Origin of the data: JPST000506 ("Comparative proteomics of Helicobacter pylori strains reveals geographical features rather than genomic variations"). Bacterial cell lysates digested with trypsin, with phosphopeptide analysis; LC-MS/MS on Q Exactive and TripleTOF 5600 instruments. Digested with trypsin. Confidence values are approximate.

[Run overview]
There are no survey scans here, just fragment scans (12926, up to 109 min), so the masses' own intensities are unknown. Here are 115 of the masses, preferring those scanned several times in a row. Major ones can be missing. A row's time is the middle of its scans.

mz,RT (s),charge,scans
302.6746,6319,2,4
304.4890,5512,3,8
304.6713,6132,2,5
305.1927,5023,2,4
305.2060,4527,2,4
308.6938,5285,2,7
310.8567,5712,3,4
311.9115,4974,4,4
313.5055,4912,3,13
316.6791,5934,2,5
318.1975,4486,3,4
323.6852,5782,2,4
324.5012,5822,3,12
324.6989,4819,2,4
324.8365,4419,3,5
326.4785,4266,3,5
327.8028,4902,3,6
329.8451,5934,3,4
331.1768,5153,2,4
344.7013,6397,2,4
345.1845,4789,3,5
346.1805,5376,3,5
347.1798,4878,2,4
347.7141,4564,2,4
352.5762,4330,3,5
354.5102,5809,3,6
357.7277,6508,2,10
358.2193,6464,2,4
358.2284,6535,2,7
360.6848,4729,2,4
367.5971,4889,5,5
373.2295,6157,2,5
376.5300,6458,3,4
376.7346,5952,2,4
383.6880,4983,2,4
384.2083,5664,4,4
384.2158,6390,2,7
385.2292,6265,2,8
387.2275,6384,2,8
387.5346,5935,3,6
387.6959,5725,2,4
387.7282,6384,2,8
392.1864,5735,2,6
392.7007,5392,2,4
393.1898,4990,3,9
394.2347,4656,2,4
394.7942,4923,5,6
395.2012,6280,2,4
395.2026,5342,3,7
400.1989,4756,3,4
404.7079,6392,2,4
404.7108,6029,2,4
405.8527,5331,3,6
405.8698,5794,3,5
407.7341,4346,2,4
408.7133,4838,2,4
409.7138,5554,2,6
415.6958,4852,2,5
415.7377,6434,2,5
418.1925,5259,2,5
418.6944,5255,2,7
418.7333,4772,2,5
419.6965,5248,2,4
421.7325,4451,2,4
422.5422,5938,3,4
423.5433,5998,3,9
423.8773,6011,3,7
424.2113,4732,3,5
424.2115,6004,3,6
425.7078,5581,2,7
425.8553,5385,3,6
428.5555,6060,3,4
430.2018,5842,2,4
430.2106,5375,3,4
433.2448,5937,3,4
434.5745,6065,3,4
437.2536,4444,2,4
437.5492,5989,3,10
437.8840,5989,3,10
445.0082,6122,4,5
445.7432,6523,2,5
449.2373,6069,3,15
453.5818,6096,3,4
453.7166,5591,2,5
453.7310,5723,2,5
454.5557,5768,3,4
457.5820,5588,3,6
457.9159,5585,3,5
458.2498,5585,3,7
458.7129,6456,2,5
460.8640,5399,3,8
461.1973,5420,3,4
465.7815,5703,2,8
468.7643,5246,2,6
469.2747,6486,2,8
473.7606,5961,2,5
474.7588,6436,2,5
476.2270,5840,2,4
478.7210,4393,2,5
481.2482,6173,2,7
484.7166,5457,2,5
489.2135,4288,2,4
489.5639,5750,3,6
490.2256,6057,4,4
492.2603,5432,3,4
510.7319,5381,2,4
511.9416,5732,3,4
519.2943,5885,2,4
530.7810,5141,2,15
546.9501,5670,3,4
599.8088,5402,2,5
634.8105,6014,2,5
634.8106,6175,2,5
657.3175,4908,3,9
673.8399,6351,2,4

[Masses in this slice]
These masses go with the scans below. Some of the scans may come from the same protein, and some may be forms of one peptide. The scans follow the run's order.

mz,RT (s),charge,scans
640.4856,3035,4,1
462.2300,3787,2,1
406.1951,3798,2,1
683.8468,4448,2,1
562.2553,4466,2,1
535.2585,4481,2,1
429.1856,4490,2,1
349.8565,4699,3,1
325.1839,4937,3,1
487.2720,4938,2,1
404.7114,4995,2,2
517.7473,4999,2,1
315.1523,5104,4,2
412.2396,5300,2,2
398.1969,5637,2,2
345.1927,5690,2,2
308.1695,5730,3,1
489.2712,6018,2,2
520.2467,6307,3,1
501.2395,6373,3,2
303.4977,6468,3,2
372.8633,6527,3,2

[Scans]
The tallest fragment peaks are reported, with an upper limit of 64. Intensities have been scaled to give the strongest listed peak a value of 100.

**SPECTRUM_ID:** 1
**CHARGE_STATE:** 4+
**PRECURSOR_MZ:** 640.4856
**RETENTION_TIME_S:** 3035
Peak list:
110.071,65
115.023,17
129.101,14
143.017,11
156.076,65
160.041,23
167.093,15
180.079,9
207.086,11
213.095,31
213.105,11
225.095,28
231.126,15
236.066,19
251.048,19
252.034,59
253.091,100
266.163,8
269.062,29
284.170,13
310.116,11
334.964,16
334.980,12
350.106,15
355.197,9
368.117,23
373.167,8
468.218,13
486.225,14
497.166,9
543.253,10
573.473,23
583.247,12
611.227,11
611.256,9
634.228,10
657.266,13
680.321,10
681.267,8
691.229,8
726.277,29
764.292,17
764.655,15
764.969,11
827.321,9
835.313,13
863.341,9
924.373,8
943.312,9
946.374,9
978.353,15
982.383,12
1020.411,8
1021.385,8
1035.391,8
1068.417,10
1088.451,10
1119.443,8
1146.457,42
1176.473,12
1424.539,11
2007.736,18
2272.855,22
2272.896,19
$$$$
Annotated peaks: nothing assigned
Proposed peptide: no peptide assigned

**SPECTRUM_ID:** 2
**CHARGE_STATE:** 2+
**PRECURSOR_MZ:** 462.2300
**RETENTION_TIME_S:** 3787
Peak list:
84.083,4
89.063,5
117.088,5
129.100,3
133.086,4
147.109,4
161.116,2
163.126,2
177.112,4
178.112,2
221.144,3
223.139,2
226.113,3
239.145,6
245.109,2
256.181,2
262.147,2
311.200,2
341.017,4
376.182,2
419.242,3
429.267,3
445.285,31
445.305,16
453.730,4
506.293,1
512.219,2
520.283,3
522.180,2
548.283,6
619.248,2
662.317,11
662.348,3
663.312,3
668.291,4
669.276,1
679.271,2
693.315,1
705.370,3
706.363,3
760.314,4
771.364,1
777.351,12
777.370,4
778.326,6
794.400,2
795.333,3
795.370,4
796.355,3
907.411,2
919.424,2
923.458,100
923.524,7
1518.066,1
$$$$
Annotated peaks:
  376.182 y3 +NDK
  668.291 y5 +YE
  256.181 b2 +VR
  419.242 b3 +Y
  548.283 b4 +E
  662.317 b5 +N
  777.351 b6 +D
  245.109 y2-NH3
  760.314 b6-NH3
  923.458 p
Proposed peptide: VRYENDK
Estimated confidence: 90%
Protein: Bifunctional DNA-directed RNA polymerase subunit beta-beta' (rpoBC, O25806)

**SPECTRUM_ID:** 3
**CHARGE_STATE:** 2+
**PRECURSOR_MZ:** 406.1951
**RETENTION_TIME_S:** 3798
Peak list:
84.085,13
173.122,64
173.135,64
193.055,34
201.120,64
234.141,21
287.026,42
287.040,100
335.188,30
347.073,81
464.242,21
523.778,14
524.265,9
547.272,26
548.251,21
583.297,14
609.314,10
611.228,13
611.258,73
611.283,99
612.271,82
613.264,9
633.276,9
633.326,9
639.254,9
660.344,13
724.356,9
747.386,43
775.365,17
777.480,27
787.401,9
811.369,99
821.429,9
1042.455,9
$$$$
Annotated peaks:
  234.141 y2 +SK
  335.188 y3 +T
  464.242 y4 +E
  611.258 y5 +M(+15.99)
  724.356 y6 +L
  201.120 b2 +SL
  660.344 y6-CH4SO
Proposed peptide: SLM(+15.99)ETSK
Estimated confidence: 90%
Protein: Methyl-accepting chemotaxis protein TlpA (tlpA, A0AAE7PHF0)

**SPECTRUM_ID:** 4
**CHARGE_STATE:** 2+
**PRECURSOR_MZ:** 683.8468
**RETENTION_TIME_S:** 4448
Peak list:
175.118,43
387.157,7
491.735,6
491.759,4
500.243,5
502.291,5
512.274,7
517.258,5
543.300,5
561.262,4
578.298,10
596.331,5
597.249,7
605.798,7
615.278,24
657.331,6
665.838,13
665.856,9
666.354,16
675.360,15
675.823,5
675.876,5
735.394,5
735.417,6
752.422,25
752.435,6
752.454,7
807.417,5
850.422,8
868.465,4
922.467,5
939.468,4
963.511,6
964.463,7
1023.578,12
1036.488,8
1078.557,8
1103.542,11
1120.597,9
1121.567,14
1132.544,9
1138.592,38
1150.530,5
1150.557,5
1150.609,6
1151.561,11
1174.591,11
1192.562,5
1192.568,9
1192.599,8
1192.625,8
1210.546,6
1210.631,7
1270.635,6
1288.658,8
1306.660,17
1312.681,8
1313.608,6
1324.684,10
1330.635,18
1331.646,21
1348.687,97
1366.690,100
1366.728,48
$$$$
Annotated peaks:
  175.118 y1 +R
  502.291 y4 +GNR
  752.422 y6 +HL
  512.274 y8^2 +RD
  1138.592 y9 +D
  500.243 b4
  615.278 b5 +D
  1036.488 b9
  1192.568 b10 +R
  735.394 y6-NH3
  850.422 y7-NH3
  1121.567 y9-NH3
  597.249 b5-H2O
  1174.591 b10-H2O
  1366.690 p
  387.157 internal DDR
Proposed peptide: IDDRDHLGNRR
Estimated confidence: 99%
Protein: Bifunctional DNA-directed RNA polymerase subunit beta-beta' (rpoBC, O25806)

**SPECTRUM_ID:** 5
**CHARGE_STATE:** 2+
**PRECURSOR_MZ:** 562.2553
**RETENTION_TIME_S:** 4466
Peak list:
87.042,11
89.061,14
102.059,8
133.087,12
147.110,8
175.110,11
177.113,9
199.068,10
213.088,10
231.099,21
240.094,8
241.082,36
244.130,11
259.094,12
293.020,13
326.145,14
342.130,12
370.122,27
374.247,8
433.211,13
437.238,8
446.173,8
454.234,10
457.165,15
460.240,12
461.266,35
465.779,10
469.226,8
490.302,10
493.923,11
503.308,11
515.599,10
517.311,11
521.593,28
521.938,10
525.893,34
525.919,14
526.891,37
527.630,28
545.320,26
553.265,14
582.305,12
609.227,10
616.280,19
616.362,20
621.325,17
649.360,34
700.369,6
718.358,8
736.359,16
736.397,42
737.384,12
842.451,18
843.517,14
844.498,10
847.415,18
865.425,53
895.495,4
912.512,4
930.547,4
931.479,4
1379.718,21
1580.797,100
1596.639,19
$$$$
Annotated peaks:
  147.110 y1 +K
  374.247 y3 +LN
  461.266 y4 +S
  649.360 y6 +ST
  736.397 y7 +S
  865.425 y8 +E
  433.211 y8^2
  259.094 b2 +EE
  244.130 y2-NH3
  847.415 y8-H2O
  241.082 b2-H2O
  370.122 b3-H2O
  457.165 b4-H2O
  231.099 a2
Proposed peptide: EEESSTSLNK
Estimated confidence: 99%
Protein: Bifunctional DNA-directed RNA polymerase subunit beta-beta' (rpoBC, O25806)

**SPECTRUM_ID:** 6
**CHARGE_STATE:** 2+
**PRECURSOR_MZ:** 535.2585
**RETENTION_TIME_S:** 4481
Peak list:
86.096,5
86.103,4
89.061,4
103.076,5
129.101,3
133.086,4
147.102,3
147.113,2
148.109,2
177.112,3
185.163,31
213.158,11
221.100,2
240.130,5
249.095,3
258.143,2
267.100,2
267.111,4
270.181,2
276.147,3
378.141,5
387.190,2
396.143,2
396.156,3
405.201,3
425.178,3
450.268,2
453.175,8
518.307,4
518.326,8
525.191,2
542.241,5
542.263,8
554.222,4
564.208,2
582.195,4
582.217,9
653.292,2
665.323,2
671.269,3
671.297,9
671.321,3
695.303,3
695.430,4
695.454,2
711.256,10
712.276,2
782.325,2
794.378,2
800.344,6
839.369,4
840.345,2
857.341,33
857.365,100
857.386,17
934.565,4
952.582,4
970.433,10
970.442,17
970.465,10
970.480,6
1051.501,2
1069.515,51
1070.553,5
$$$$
Annotated peaks:
  147.113 y1 +K
  405.201 y3 +EE
  542.263 y4 +H
  671.297 y5 +E
  800.344 y6 +E
  857.365 y7 +G
  970.442 y8 +L
  213.158 b2 +VL
  270.181 b3 +G
  665.323 b6 +EEH
  794.378 b7 +E
  258.143 y2-H2O
  387.190 y3-H2O
  653.292 y5-H2O
  782.325 y6-H2O
  839.369 y7-H2O
  840.345 y7-NH3
  185.163 a2
  1069.515 p
  267.111 internal EH
  453.175 internal GEEH
  525.191 internal EEHE
  86.096 imm L/I
Proposed peptide: VLGEEHEEK
Estimated confidence: 99%
Protein: Bifunctional DNA-directed RNA polymerase subunit beta-beta' (rpoBC, O25806)

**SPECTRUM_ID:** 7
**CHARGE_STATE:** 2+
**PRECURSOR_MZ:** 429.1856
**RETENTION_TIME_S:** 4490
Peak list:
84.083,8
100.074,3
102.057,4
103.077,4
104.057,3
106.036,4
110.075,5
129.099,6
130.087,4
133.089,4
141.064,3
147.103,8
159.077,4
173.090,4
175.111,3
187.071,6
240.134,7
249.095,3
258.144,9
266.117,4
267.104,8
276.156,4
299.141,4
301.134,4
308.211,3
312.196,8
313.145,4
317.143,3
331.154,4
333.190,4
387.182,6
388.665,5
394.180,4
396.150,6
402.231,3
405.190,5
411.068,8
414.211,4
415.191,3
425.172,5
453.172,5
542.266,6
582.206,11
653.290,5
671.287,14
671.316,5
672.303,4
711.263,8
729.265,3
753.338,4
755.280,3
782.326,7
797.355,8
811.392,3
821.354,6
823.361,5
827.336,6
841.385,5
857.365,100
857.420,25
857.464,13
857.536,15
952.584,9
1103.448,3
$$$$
Compared with scan 6, this peptide measures about 212.15 Da lighter. Shared peaks include scan 6's y4 and y5. Moved by the same mass: that scan's b6 to 453.172 (b4 here).
Annotated peaks:
  276.156 y2 +EK
  542.266 y4 +HE
  671.287 y5 +E
  187.071 b2 +GE
  453.172 b4 +EH
  582.206 b5 +E
  711.263 b6 +E
  130.087 y1-NH3
  258.144 y2-H2O
  387.182 y3-H2O
  653.290 y5-H2O
  782.326 y6-H2O
  159.077 a2
  857.365 p
Proposed peptide: GEEHEEK
Estimated confidence: 90%
Protein: Bifunctional DNA-directed RNA polymerase subunit beta-beta' (rpoBC, O25806)

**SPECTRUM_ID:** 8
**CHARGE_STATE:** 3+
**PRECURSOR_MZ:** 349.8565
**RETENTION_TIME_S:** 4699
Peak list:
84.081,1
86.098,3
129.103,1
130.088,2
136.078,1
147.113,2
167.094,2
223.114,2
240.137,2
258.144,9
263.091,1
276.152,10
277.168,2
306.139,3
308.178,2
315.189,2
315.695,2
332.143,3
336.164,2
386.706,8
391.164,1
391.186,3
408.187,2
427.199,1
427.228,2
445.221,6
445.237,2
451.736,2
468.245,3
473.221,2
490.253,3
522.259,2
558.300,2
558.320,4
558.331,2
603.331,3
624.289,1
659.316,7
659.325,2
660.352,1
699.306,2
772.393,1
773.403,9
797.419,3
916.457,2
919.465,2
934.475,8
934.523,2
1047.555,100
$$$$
Annotated peaks:
  147.113 y1 +K
  276.152 y2 +E
  391.186 y3 +D
  490.253 y4 +V
  603.331 y5 +L
  797.419 y6 +H(+57.02)
  934.475 y7 +H
  445.237 b3 +LHH(+57.02)
  558.320 b4 +L
  386.706 b6^2 +VD
  129.103 y1-H2O
  130.088 y1-NH3
  258.144 y2-H2O
  473.221 y4-NH3
  916.457 y7-H2O
  427.228 b3-H2O
  1047.555 p
  84.081 imm K-NH3
  86.098 imm L/I
Proposed peptide: LHH(+57.02)LVDEK
Estimated confidence: 35%
Could also be: (+57.02)-LHHLVDEK, 25%; LH(+57.02)HLVDEK, 15%; anything else, 25%
Protein: Bifunctional DNA-directed RNA polymerase subunit beta-beta' (rpoBC, O25806), if the peptide is right

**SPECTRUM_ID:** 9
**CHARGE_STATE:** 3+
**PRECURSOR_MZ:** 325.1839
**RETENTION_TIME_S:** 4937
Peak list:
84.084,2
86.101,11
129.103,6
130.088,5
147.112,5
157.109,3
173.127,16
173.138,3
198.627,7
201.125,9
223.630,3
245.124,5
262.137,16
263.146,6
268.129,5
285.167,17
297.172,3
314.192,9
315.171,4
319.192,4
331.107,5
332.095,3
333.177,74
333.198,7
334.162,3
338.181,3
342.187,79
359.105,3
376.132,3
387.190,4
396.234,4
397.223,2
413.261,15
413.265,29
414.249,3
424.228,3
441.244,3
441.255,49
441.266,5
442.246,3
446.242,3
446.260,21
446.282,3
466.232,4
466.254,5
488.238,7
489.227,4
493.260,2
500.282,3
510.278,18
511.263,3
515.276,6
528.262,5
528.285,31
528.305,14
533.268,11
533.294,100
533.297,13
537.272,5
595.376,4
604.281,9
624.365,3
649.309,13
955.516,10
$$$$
Annotated peaks:
  147.112 y1 +K
  262.137 y2 +D
  333.177 y3 +A
  446.260 y4 +I
  223.630 y4^2
  533.294 y5 +S
  285.167 b2 +RQ
  342.187 b3 +G
  441.255 b4 +V
  528.285 b5 +S
  129.103 y1-H2O
  130.088 y1-NH3
  315.171 y3-H2O
  515.276 y5-H2O
  424.228 b4-NH3
  510.278 b5-H2O
  511.263 b5-NH3
  314.192 a3
  413.261 a4
  173.127 internal SI-CO
  201.125 internal SI
Proposed peptide: RQGVSIADK
Estimated confidence: 99%
Protein: Bifunctional DNA-directed RNA polymerase subunit beta-beta' (rpoBC, O25806)

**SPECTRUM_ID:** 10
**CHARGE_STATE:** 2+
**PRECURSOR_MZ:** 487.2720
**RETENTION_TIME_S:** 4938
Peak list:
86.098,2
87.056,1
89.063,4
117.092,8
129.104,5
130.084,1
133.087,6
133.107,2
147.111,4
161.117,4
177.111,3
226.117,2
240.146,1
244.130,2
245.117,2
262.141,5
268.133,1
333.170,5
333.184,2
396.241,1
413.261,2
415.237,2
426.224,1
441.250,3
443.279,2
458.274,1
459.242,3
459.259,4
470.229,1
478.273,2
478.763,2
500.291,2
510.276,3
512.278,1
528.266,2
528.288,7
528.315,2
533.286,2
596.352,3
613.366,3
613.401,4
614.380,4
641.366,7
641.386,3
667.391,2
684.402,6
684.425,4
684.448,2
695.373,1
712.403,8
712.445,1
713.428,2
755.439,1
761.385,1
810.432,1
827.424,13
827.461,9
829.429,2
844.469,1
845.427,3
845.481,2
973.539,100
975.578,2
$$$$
The same neutral mass as scan 9, at another charge and at about the same time. Shared peaks include scan 9's b4, b5, y1, y2, y3 and y5.
Annotated peaks:
  147.111 y1 +K
  262.141 y2 +D
  333.184 y3 +A
  533.286 y5 +SI
  441.250 b4
  528.288 b5 +S
  641.366 b6 +I
  712.403 b7 +A
  827.424 b8 +D
  130.084 y1-NH3
  244.130 y2-H2O
  245.117 y2-NH3
  268.133 b2-NH3
  510.276 b5-H2O
  695.373 b7-NH3
  413.261 a4
  500.291 a5
  478.273 p-H2O^2
  478.763 p-NH3^2
  973.539 p
  86.098 imm L/I
Proposed peptide: RQGVSIADK
Estimated confidence: 99%
Protein: Bifunctional DNA-directed RNA polymerase subunit beta-beta' (rpoBC, O25806)

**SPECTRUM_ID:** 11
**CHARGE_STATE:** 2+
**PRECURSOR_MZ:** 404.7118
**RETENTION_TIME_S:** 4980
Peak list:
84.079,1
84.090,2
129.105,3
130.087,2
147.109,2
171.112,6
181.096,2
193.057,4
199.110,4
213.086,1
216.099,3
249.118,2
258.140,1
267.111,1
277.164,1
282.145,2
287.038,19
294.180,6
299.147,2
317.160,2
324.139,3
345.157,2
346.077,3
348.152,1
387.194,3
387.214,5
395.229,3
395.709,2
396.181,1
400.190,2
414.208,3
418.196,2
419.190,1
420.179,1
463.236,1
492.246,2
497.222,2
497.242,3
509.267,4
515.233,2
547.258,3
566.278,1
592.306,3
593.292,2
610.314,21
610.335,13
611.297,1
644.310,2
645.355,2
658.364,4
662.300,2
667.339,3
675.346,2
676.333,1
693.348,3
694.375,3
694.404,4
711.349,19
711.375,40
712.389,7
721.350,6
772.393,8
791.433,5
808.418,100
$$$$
Annotated peaks:
  294.180 y2 +FK
  395.229 y3 +T
  509.267 y4 +N
  610.314 y5 +T
  711.375 y6 +T
  199.110 b2 +PT
  130.087 y1-NH3
  492.246 y4-NH3
  592.306 y5-H2O
  593.292 y5-NH3
  693.348 y6-H2O
  181.096 b2-H2O
  282.145 b3-H2O
  396.181 b4-H2O
  497.242 b5-H2O
  644.310 b6-H2O
  171.112 a2
  395.709 p-H2O^2
  808.418 p
  84.079 imm K-NH3
Proposed peptide: PTTNTFK
Estimated confidence: 99%
Protein: Bifunctional DNA-directed RNA polymerase subunit beta-beta' (rpoBC, O25806)

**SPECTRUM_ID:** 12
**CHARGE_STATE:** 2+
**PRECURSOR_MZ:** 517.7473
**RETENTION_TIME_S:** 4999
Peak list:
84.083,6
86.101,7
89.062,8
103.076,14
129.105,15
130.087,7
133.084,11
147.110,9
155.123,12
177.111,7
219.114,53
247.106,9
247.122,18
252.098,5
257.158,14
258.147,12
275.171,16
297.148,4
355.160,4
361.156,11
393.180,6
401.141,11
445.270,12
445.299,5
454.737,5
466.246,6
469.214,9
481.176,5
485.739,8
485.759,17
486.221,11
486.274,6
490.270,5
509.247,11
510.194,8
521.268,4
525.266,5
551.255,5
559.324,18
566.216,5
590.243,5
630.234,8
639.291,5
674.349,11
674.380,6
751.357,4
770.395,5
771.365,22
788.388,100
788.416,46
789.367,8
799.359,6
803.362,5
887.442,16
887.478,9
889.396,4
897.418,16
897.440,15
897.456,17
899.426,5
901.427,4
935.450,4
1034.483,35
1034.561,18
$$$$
Annotated peaks:
  147.110 y1 +K
  275.171 y2 +Q
  445.270 y4 +GL
  559.324 y5 +N
  674.349 y6 +D
  788.388 y7 +N
  887.442 y8 +V
  247.106 b2 +M(+15.99)V
  361.156 b3 +N
  130.087 y1-NH3
  257.158 y2-H2O
  258.147 y2-NH3
  771.365 y7-NH3
  219.114 a2
  509.247 p-NH3^2
  401.141 internal NDNG
Proposed peptide: M(+15.99)VNDNGLQK
Estimated confidence: 99%
Protein: Outer membrane protein (HG562_07295, A0AAE7TRU8)

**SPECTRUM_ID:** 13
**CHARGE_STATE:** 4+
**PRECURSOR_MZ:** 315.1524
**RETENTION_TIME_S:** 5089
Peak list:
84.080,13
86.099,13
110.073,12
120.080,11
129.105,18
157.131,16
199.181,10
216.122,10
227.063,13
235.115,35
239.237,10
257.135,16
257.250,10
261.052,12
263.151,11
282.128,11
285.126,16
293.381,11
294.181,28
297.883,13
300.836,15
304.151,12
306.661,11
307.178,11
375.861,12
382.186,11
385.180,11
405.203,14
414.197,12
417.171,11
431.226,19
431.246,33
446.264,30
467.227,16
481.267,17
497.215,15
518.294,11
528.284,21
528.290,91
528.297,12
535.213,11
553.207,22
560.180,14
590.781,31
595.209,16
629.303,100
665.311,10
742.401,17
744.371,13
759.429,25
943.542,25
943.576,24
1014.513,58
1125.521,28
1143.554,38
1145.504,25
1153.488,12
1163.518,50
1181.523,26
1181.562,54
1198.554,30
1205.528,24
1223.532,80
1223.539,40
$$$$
Annotated peaks:
  294.181 y2 +FK
  431.246 y3 +H
  216.122 y3^2
  528.290 y4 +P
  744.371 y6 +DT
  1014.513 y8 +NR
  1143.554 y9 +E
  306.661 y5-NH3^2
  227.063 b2-NH3
  497.215 b4-NH3
  629.303 p^2
  382.186 internal PHF
  84.080 imm K-NH3
  110.073 imm H
  120.080 imm F
Proposed peptide: NENRDTPHFK
Estimated confidence: 98%
Protein: TolC family protein (AM496_06450, A0ABD4B4D6)

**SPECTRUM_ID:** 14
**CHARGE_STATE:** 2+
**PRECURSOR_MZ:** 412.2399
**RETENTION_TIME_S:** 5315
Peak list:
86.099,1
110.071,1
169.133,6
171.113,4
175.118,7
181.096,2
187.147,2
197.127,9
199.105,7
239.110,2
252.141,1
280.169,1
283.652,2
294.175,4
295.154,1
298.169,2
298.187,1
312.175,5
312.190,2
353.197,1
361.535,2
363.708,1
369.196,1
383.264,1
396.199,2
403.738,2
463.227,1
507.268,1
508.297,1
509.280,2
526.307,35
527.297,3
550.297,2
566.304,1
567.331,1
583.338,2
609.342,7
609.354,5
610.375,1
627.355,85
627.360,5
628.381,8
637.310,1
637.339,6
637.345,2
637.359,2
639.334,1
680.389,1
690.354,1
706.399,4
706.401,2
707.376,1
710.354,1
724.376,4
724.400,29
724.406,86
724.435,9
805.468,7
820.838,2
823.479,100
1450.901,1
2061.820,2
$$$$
Annotated peaks:
  175.118 y1 +R
  312.175 y2 +H
  526.307 y4 +IT
  627.360 y5 +T
  724.406 y6 +P
  197.127 b2 +VP
  295.154 y2-NH3
  396.199 y3-NH3
  508.297 y4-H2O
  509.280 y4-NH3
  609.342 y5-H2O
  706.399 y6-H2O
  707.376 y6-NH3
  169.133 a2
  823.479 p
  312.190 internal PTI
  550.297 internal PTITH
  110.071 imm H
Proposed peptide: VPTITHR
Estimated confidence: 99%
Protein: Outer membrane protein (HG562_07295, A0AAE7TRU8)

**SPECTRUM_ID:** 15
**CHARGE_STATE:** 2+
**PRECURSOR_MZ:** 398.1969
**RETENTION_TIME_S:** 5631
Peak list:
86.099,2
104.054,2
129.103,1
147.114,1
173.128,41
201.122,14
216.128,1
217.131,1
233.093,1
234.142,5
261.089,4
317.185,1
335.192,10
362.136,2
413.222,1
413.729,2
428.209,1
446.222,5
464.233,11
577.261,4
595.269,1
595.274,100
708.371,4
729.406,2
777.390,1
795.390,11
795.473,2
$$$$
Against scan 3, this peptide measures about 16.00 Da lighter. The peaks in common include scan 3's b2, y2, y3 and y4. Shifted by that mass: that scan's y5 to 595.274, y6 to 708.371.
Annotated peaks:
  147.114 y1 +K
  234.142 y2 +S
  335.192 y3 +T
  464.233 y4 +E
  595.274 y5 +M
  708.371 y6 +L
  201.122 b2 +SL
  129.103 y1-H2O
  317.185 y3-H2O
  446.222 y4-H2O
  577.261 y5-H2O
  173.128 a2
  795.390 p
  233.093 internal ME-CO
  261.089 internal ME
  362.136 internal MET
  86.099 imm L/I
  104.054 imm M
Proposed peptide: SLMETSK
Estimated confidence: 99%
Protein: Methyl-accepting chemotaxis protein TlpA (tlpA, A0AAE7PHF0)

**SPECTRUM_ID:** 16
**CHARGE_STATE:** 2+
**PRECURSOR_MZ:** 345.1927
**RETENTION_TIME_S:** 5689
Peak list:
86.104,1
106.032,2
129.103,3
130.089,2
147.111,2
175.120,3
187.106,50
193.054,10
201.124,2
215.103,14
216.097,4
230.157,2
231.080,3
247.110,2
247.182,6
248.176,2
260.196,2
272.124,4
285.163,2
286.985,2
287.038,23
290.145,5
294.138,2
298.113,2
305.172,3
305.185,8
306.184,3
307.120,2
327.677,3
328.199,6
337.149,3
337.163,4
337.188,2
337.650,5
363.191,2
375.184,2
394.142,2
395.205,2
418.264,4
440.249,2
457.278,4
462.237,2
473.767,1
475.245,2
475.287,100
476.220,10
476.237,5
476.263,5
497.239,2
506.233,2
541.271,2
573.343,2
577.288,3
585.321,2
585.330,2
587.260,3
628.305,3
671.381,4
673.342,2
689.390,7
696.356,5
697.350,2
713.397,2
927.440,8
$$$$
Annotated peaks:
  147.111 y1 +K
  305.185 y3 +GT
  418.264 y4 +I
  475.287 y5 +G
  215.103 b2 +DV
  272.124 b3 +G
  129.103 y1-H2O
  130.089 y1-NH3
  201.124 y4-NH3^2
  457.278 y5-H2O
  187.106 a2
Proposed peptide: DVGIGTK
Estimated confidence: 85%
Could also be: anything else, 15%
Protein: Cytochrome-c peroxidase (HG562_07255, A0AAE7P742)

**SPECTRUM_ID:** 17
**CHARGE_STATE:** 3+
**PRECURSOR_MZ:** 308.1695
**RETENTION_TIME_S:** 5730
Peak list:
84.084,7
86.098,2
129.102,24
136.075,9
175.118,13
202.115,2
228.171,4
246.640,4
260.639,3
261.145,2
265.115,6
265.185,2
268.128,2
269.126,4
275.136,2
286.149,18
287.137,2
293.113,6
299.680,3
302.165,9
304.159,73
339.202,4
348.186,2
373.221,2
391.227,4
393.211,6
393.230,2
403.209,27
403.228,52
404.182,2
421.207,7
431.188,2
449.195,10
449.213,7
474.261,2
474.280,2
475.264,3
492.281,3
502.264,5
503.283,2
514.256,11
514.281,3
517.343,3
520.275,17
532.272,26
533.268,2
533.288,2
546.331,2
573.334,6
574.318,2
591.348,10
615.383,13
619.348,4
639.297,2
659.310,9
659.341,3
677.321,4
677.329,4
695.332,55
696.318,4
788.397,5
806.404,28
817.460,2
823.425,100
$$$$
Annotated peaks:
  175.118 y1 +R
  304.159 y2 +E
  403.228 y3 +V
  202.115 y3^2
  532.272 y4 +E
  695.332 y5 +Y
  823.425 y6 +K
  228.171 b2 +VK
  391.227 b3 +Y
  520.275 b4 +E
  260.639 b4^2
  619.348 b5 +V
  286.149 y2-H2O
  287.137 y2-NH3
  514.256 y4-H2O
  677.329 y5-H2O
  806.404 y6-NH3
  403.209 y6-H2O^2
  373.221 b3-H2O
  502.264 b4-H2O
  492.281 a4
  591.348 a5
  302.165 p-H2O^3
  265.115 internal YE-CO
  293.113 internal YE
  421.207 internal KYE
  136.075 imm Y
Proposed peptide: VKYEVER
Estimated confidence: 99%
Protein: Band 7 domain-containing protein (BIZ48_00650, A0A024C3S1)

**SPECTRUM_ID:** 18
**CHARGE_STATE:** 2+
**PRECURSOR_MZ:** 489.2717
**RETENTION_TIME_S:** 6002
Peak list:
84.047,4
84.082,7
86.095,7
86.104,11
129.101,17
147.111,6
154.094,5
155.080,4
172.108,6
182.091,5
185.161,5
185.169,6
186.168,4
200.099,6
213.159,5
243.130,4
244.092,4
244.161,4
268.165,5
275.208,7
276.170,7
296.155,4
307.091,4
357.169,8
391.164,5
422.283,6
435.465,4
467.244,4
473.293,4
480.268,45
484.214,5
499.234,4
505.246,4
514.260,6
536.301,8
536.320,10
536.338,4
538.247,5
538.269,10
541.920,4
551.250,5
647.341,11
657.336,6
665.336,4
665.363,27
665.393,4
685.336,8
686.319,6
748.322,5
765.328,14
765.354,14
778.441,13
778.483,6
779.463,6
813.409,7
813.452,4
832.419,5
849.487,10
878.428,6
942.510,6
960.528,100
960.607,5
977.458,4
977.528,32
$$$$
Annotated peaks:
  147.111 y1 +K
  275.208 y2 +K
  422.283 y3 +F
  536.320 y4 +N
  665.363 y5 +E
  778.441 y6 +I
  849.487 y7 +A
  200.099 b2 +QA
  647.341 y5-H2O
  182.091 b2-H2O
  296.155 b3-NH3
  538.269 b5-H2O
  685.336 b6-H2O
  686.319 b6-NH3
  172.108 a2
  480.268 p-H2O^2
  391.164 internal ENF
  84.082 imm K-NH3
  86.095 imm L/I
Proposed peptide: QAIENFKK
Estimated confidence: 99%
Protein: Putative beta-lactamase HcpC (hcpC, O25728)

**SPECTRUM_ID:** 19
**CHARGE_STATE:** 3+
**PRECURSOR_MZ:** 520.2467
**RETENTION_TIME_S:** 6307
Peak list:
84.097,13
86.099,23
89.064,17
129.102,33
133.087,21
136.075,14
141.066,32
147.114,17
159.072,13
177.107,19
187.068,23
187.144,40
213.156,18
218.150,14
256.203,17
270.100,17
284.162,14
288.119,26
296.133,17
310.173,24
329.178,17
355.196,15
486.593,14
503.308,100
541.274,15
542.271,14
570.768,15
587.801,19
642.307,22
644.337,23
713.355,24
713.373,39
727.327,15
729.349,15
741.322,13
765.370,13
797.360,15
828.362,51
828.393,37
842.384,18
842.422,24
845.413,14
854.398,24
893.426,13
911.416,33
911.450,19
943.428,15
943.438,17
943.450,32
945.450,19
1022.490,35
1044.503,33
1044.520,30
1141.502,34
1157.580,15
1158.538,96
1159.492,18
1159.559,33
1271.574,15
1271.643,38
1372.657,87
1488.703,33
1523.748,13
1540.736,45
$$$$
Annotated peaks:
  147.114 y1 +K
  218.150 y2 +A
  541.274 y4 +H(+57.02)E
  713.355 y6 +AT
  842.384 y7 +E
  943.450 y8 +T
  1044.503 y9 +T
  1158.538 y10 +N
  1271.643 y11 +I
  1372.657 y12 +T
  187.068 b2 +AD
  288.119 b3 +T
  129.102 y1-H2O
  329.178 y3-H2O
  1141.502 y10-NH3
  570.768 y10-H2O^2
  828.362 b8-H2O
  86.099 imm L/I
Proposed peptide: ADTINTTEATH(+57.02)EAK
Estimated confidence: 65%
Could also be: ADTINTTEATHE(+57.02)AK, 5%; anything else, 30%
Protein: a variant or close relative of CagZeta protein (cagZeta, E0WJ53), if the peptide is right

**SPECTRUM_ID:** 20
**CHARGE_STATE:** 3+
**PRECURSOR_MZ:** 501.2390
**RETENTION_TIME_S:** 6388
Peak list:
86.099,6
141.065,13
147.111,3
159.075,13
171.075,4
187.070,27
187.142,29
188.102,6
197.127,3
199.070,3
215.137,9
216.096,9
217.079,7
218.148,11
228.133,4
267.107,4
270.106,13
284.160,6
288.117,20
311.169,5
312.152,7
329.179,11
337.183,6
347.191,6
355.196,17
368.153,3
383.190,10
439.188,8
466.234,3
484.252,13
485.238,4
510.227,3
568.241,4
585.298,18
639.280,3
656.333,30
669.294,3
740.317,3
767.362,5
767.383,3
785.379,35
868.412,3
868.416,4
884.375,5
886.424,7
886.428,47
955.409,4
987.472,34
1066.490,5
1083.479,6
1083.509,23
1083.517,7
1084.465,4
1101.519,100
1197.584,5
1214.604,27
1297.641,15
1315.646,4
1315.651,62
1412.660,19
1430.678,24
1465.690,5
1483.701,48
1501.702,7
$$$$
Annotated peaks:
  147.111 y1 +K
  218.148 y2 +A
  347.191 y3 +E
  484.252 y4 +H
  585.298 y5 +T
  656.333 y6 +A
  785.379 y7 +E
  886.428 y8 +T
  987.472 y9 +T
  1101.519 y10 +N
  1214.604 y11 +I
  1315.651 y12 +T
  1430.678 y13 +D
  187.070 b2 +AD
  288.117 b3 +T
  329.179 y3-H2O
  466.234 y4-H2O
  767.362 y7-H2O
  868.416 y8-H2O
  485.238 y9-H2O^2
  1083.509 y10-H2O
  1197.584 y11-NH3
  1297.641 y12-H2O
  1412.660 y13-H2O
  270.106 b3-H2O
  383.190 b4-H2O
  669.294 b13-H2O^2
  159.075 a2
  1501.702 p
  187.142 internal TI-CO
  188.102 internal NT-CO
  197.127 internal TI-H2O
  215.137 internal TI
  216.096 internal NT
  228.133 internal IN
  267.107 internal HE
  368.153 internal THE
  86.099 imm L/I
Proposed peptide: ADTINTTEATHEAK
Estimated confidence: 99%
Protein: a variant or close relative of CagZeta protein (cagZeta, E0WJ53)

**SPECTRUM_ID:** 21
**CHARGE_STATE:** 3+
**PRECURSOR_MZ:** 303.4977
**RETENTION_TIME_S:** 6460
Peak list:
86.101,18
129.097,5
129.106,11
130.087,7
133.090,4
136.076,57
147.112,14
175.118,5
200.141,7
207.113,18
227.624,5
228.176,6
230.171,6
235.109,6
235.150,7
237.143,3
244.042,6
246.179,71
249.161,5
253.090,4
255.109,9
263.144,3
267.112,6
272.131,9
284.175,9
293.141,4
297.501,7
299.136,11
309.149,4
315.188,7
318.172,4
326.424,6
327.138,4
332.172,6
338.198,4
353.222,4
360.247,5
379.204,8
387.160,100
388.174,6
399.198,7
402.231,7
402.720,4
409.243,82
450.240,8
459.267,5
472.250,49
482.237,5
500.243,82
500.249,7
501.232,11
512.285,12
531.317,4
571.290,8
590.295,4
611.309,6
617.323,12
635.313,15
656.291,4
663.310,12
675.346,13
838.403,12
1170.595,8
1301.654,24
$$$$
Annotated peaks:
  147.112 y1 +K
  246.179 y2 +V
  409.243 y3 +Y
  272.131 b2 +DR
  387.160 b3 +D
  500.249 b4 +L
  663.310 b5 +Y
  130.087 y1-NH3
  255.109 b2-NH3
  482.237 b4-H2O
  472.250 a4
  635.313 a5
  297.501 p-H2O^3
  136.076 imm Y
Proposed peptide: DRDLYVK
Estimated confidence: 98%
Protein: a variant or close relative of Glycolate oxidase iron-sulfur subunit (ECC12_03865, A0A438PU46)

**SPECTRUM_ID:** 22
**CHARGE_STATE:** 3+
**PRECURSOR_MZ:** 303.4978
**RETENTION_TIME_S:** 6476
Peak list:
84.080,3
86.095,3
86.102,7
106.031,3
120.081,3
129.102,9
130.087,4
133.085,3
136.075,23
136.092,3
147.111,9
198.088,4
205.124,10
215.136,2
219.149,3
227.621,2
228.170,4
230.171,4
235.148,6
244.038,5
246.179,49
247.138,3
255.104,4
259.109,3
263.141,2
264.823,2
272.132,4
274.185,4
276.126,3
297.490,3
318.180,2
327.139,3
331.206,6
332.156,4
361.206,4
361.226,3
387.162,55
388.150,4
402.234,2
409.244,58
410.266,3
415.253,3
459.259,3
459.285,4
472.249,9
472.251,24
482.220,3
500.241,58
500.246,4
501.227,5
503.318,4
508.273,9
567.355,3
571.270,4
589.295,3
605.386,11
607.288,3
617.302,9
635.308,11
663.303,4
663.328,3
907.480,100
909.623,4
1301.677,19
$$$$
Same precursor as scan 21 and at about the same time. The peaks in common include that scan's b2, b3, b4, b5, y1, y2 and y3.
Annotated peaks:
  147.111 y1 +K
  246.179 y2 +V
  409.244 y3 +Y
  205.124 y3^2
  272.132 b2 +DR
  387.162 b3 +D
  500.246 b4 +L
  663.303 b5 +Y
  332.156 b5^2
  129.102 y1-H2O
  130.087 y1-NH3
  228.170 y2-H2O
  255.104 b2-NH3
  472.249 a4
  635.308 a5
  297.490 p-H2O^3
  84.080 imm K-NH3
  86.095 imm L/I
  136.075 imm Y
Proposed peptide: DRDLYVK
Estimated confidence: 98%
Protein: a variant or close relative of Glycolate oxidase iron-sulfur subunit (ECC12_03865, A0A438PU46)

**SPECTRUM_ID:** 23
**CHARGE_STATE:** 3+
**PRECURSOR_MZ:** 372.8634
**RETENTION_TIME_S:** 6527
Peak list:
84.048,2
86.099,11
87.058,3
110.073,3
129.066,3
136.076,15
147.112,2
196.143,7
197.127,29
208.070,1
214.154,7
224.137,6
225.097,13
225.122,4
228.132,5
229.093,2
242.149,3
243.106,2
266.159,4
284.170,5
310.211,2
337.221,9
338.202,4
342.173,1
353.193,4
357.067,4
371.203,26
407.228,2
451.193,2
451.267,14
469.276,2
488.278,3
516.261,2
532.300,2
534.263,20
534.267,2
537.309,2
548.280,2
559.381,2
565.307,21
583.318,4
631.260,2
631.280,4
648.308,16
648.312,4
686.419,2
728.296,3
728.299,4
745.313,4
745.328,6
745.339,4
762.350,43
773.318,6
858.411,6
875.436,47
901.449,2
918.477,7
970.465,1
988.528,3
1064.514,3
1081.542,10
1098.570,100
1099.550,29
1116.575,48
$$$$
Annotated peaks:
  147.112 y1 +K
  284.170 y2 +H
  371.203 y3 +S
  534.267 y4 +Y
  648.312 y5 +N
  762.350 y6 +N
  875.436 y7 +L
  988.528 y8 +I
  242.149 b2 +QI
  469.276 b4 +LN
  583.318 b5 +N
  970.465 b8 +YSH
  266.159 y2-H2O
  353.193 y3-H2O
  516.261 y4-H2O
  631.280 y5-NH3
  745.328 y6-NH3
  858.411 y7-NH3
  224.137 b2-H2O
  225.122 b2-NH3
  337.221 b3-H2O
  338.202 b3-NH3
  451.267 b4-H2O
  565.307 b5-H2O
  214.154 a2
  1116.575 p
  225.097 internal SH
  228.132 internal LN
  229.093 internal NN
  110.073 imm H
  136.076 imm Y
Proposed peptide: QILNNYSHK
Estimated confidence: 99%
Protein: TolC family protein (AM496_06450, A0ABD4B4D6)

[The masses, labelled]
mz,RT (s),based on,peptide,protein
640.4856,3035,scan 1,no label,-
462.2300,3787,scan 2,VRYENDK,rpoBC
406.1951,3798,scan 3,SLM(+15.99)ETSK,tlpA
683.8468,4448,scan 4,IDDRDHLGNRR,rpoBC
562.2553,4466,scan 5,EEESSTSLNK,rpoBC
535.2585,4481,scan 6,VLGEEHEEK,rpoBC
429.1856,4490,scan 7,GEEHEEK,rpoBC
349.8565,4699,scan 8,LHH(+57.02)LVDEK (only a guess),"rpoBC, if the peptide is right"
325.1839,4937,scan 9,RQGVSIADK,rpoBC
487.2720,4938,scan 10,RQGVSIADK,rpoBC
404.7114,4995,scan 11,PTTNTFK,rpoBC
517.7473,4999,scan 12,M(+15.99)VNDNGLQK,Outer membrane protein (A0AAE7TRU8)
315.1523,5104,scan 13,NENRDTPHFK,TolC family protein (A0ABD4B4D6)
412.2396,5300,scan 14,VPTITHR,Outer membrane protein (A0AAE7TRU8)
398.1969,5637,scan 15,SLMETSK,tlpA
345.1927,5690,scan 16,DVGIGTK,Cytochrome-c peroxidase (A0AAE7P742)
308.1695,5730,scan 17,VKYEVER,Band 7 domain-containing protein (A0A024C3S1)
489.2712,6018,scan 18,QAIENFKK,hcpC
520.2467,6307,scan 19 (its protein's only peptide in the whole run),ADTINTTEATH(+57.02)EAK (uncertain),"a variant or close relative of cagZeta, if the peptide is right (rests on one peptide)"
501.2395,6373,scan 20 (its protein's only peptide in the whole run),ADTINTTEATHEAK,a variant or close relative of cagZeta (rests on one peptide)
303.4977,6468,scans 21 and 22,DRDLYVK,a variant or close relative of Glycolate oxidase iron-sulfur subunit (A0A438PU46)
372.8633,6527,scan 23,QILNNYSHK,TolC family protein (A0ABD4B4D6)

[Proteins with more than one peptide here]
- Scans 2, 4, 5, 6, 7, 9, 10 and 11: 7 peptides of Bifunctional DNA-directed RNA polymerase subunit beta-beta' (rpoBC, O25806). These scans cover residues 162-171, 232-238, 454-464, 1052-1060, 2532-2538 and 2753-2761 of its 2890 residues. Scan 8 may belong here too.
- Scans 12 and 14: 2 peptides of Outer membrane protein (HG562_07295, A0AAE7TRU8). These scans cover residues 39-47 and 212-218 of its 248 residues.
- Scans 13 and 23: 2 peptides of TolC family protein (AM496_06450, A0ABD4B4D6). These scans cover residues 32-40 and 133-142 of its 477 residues.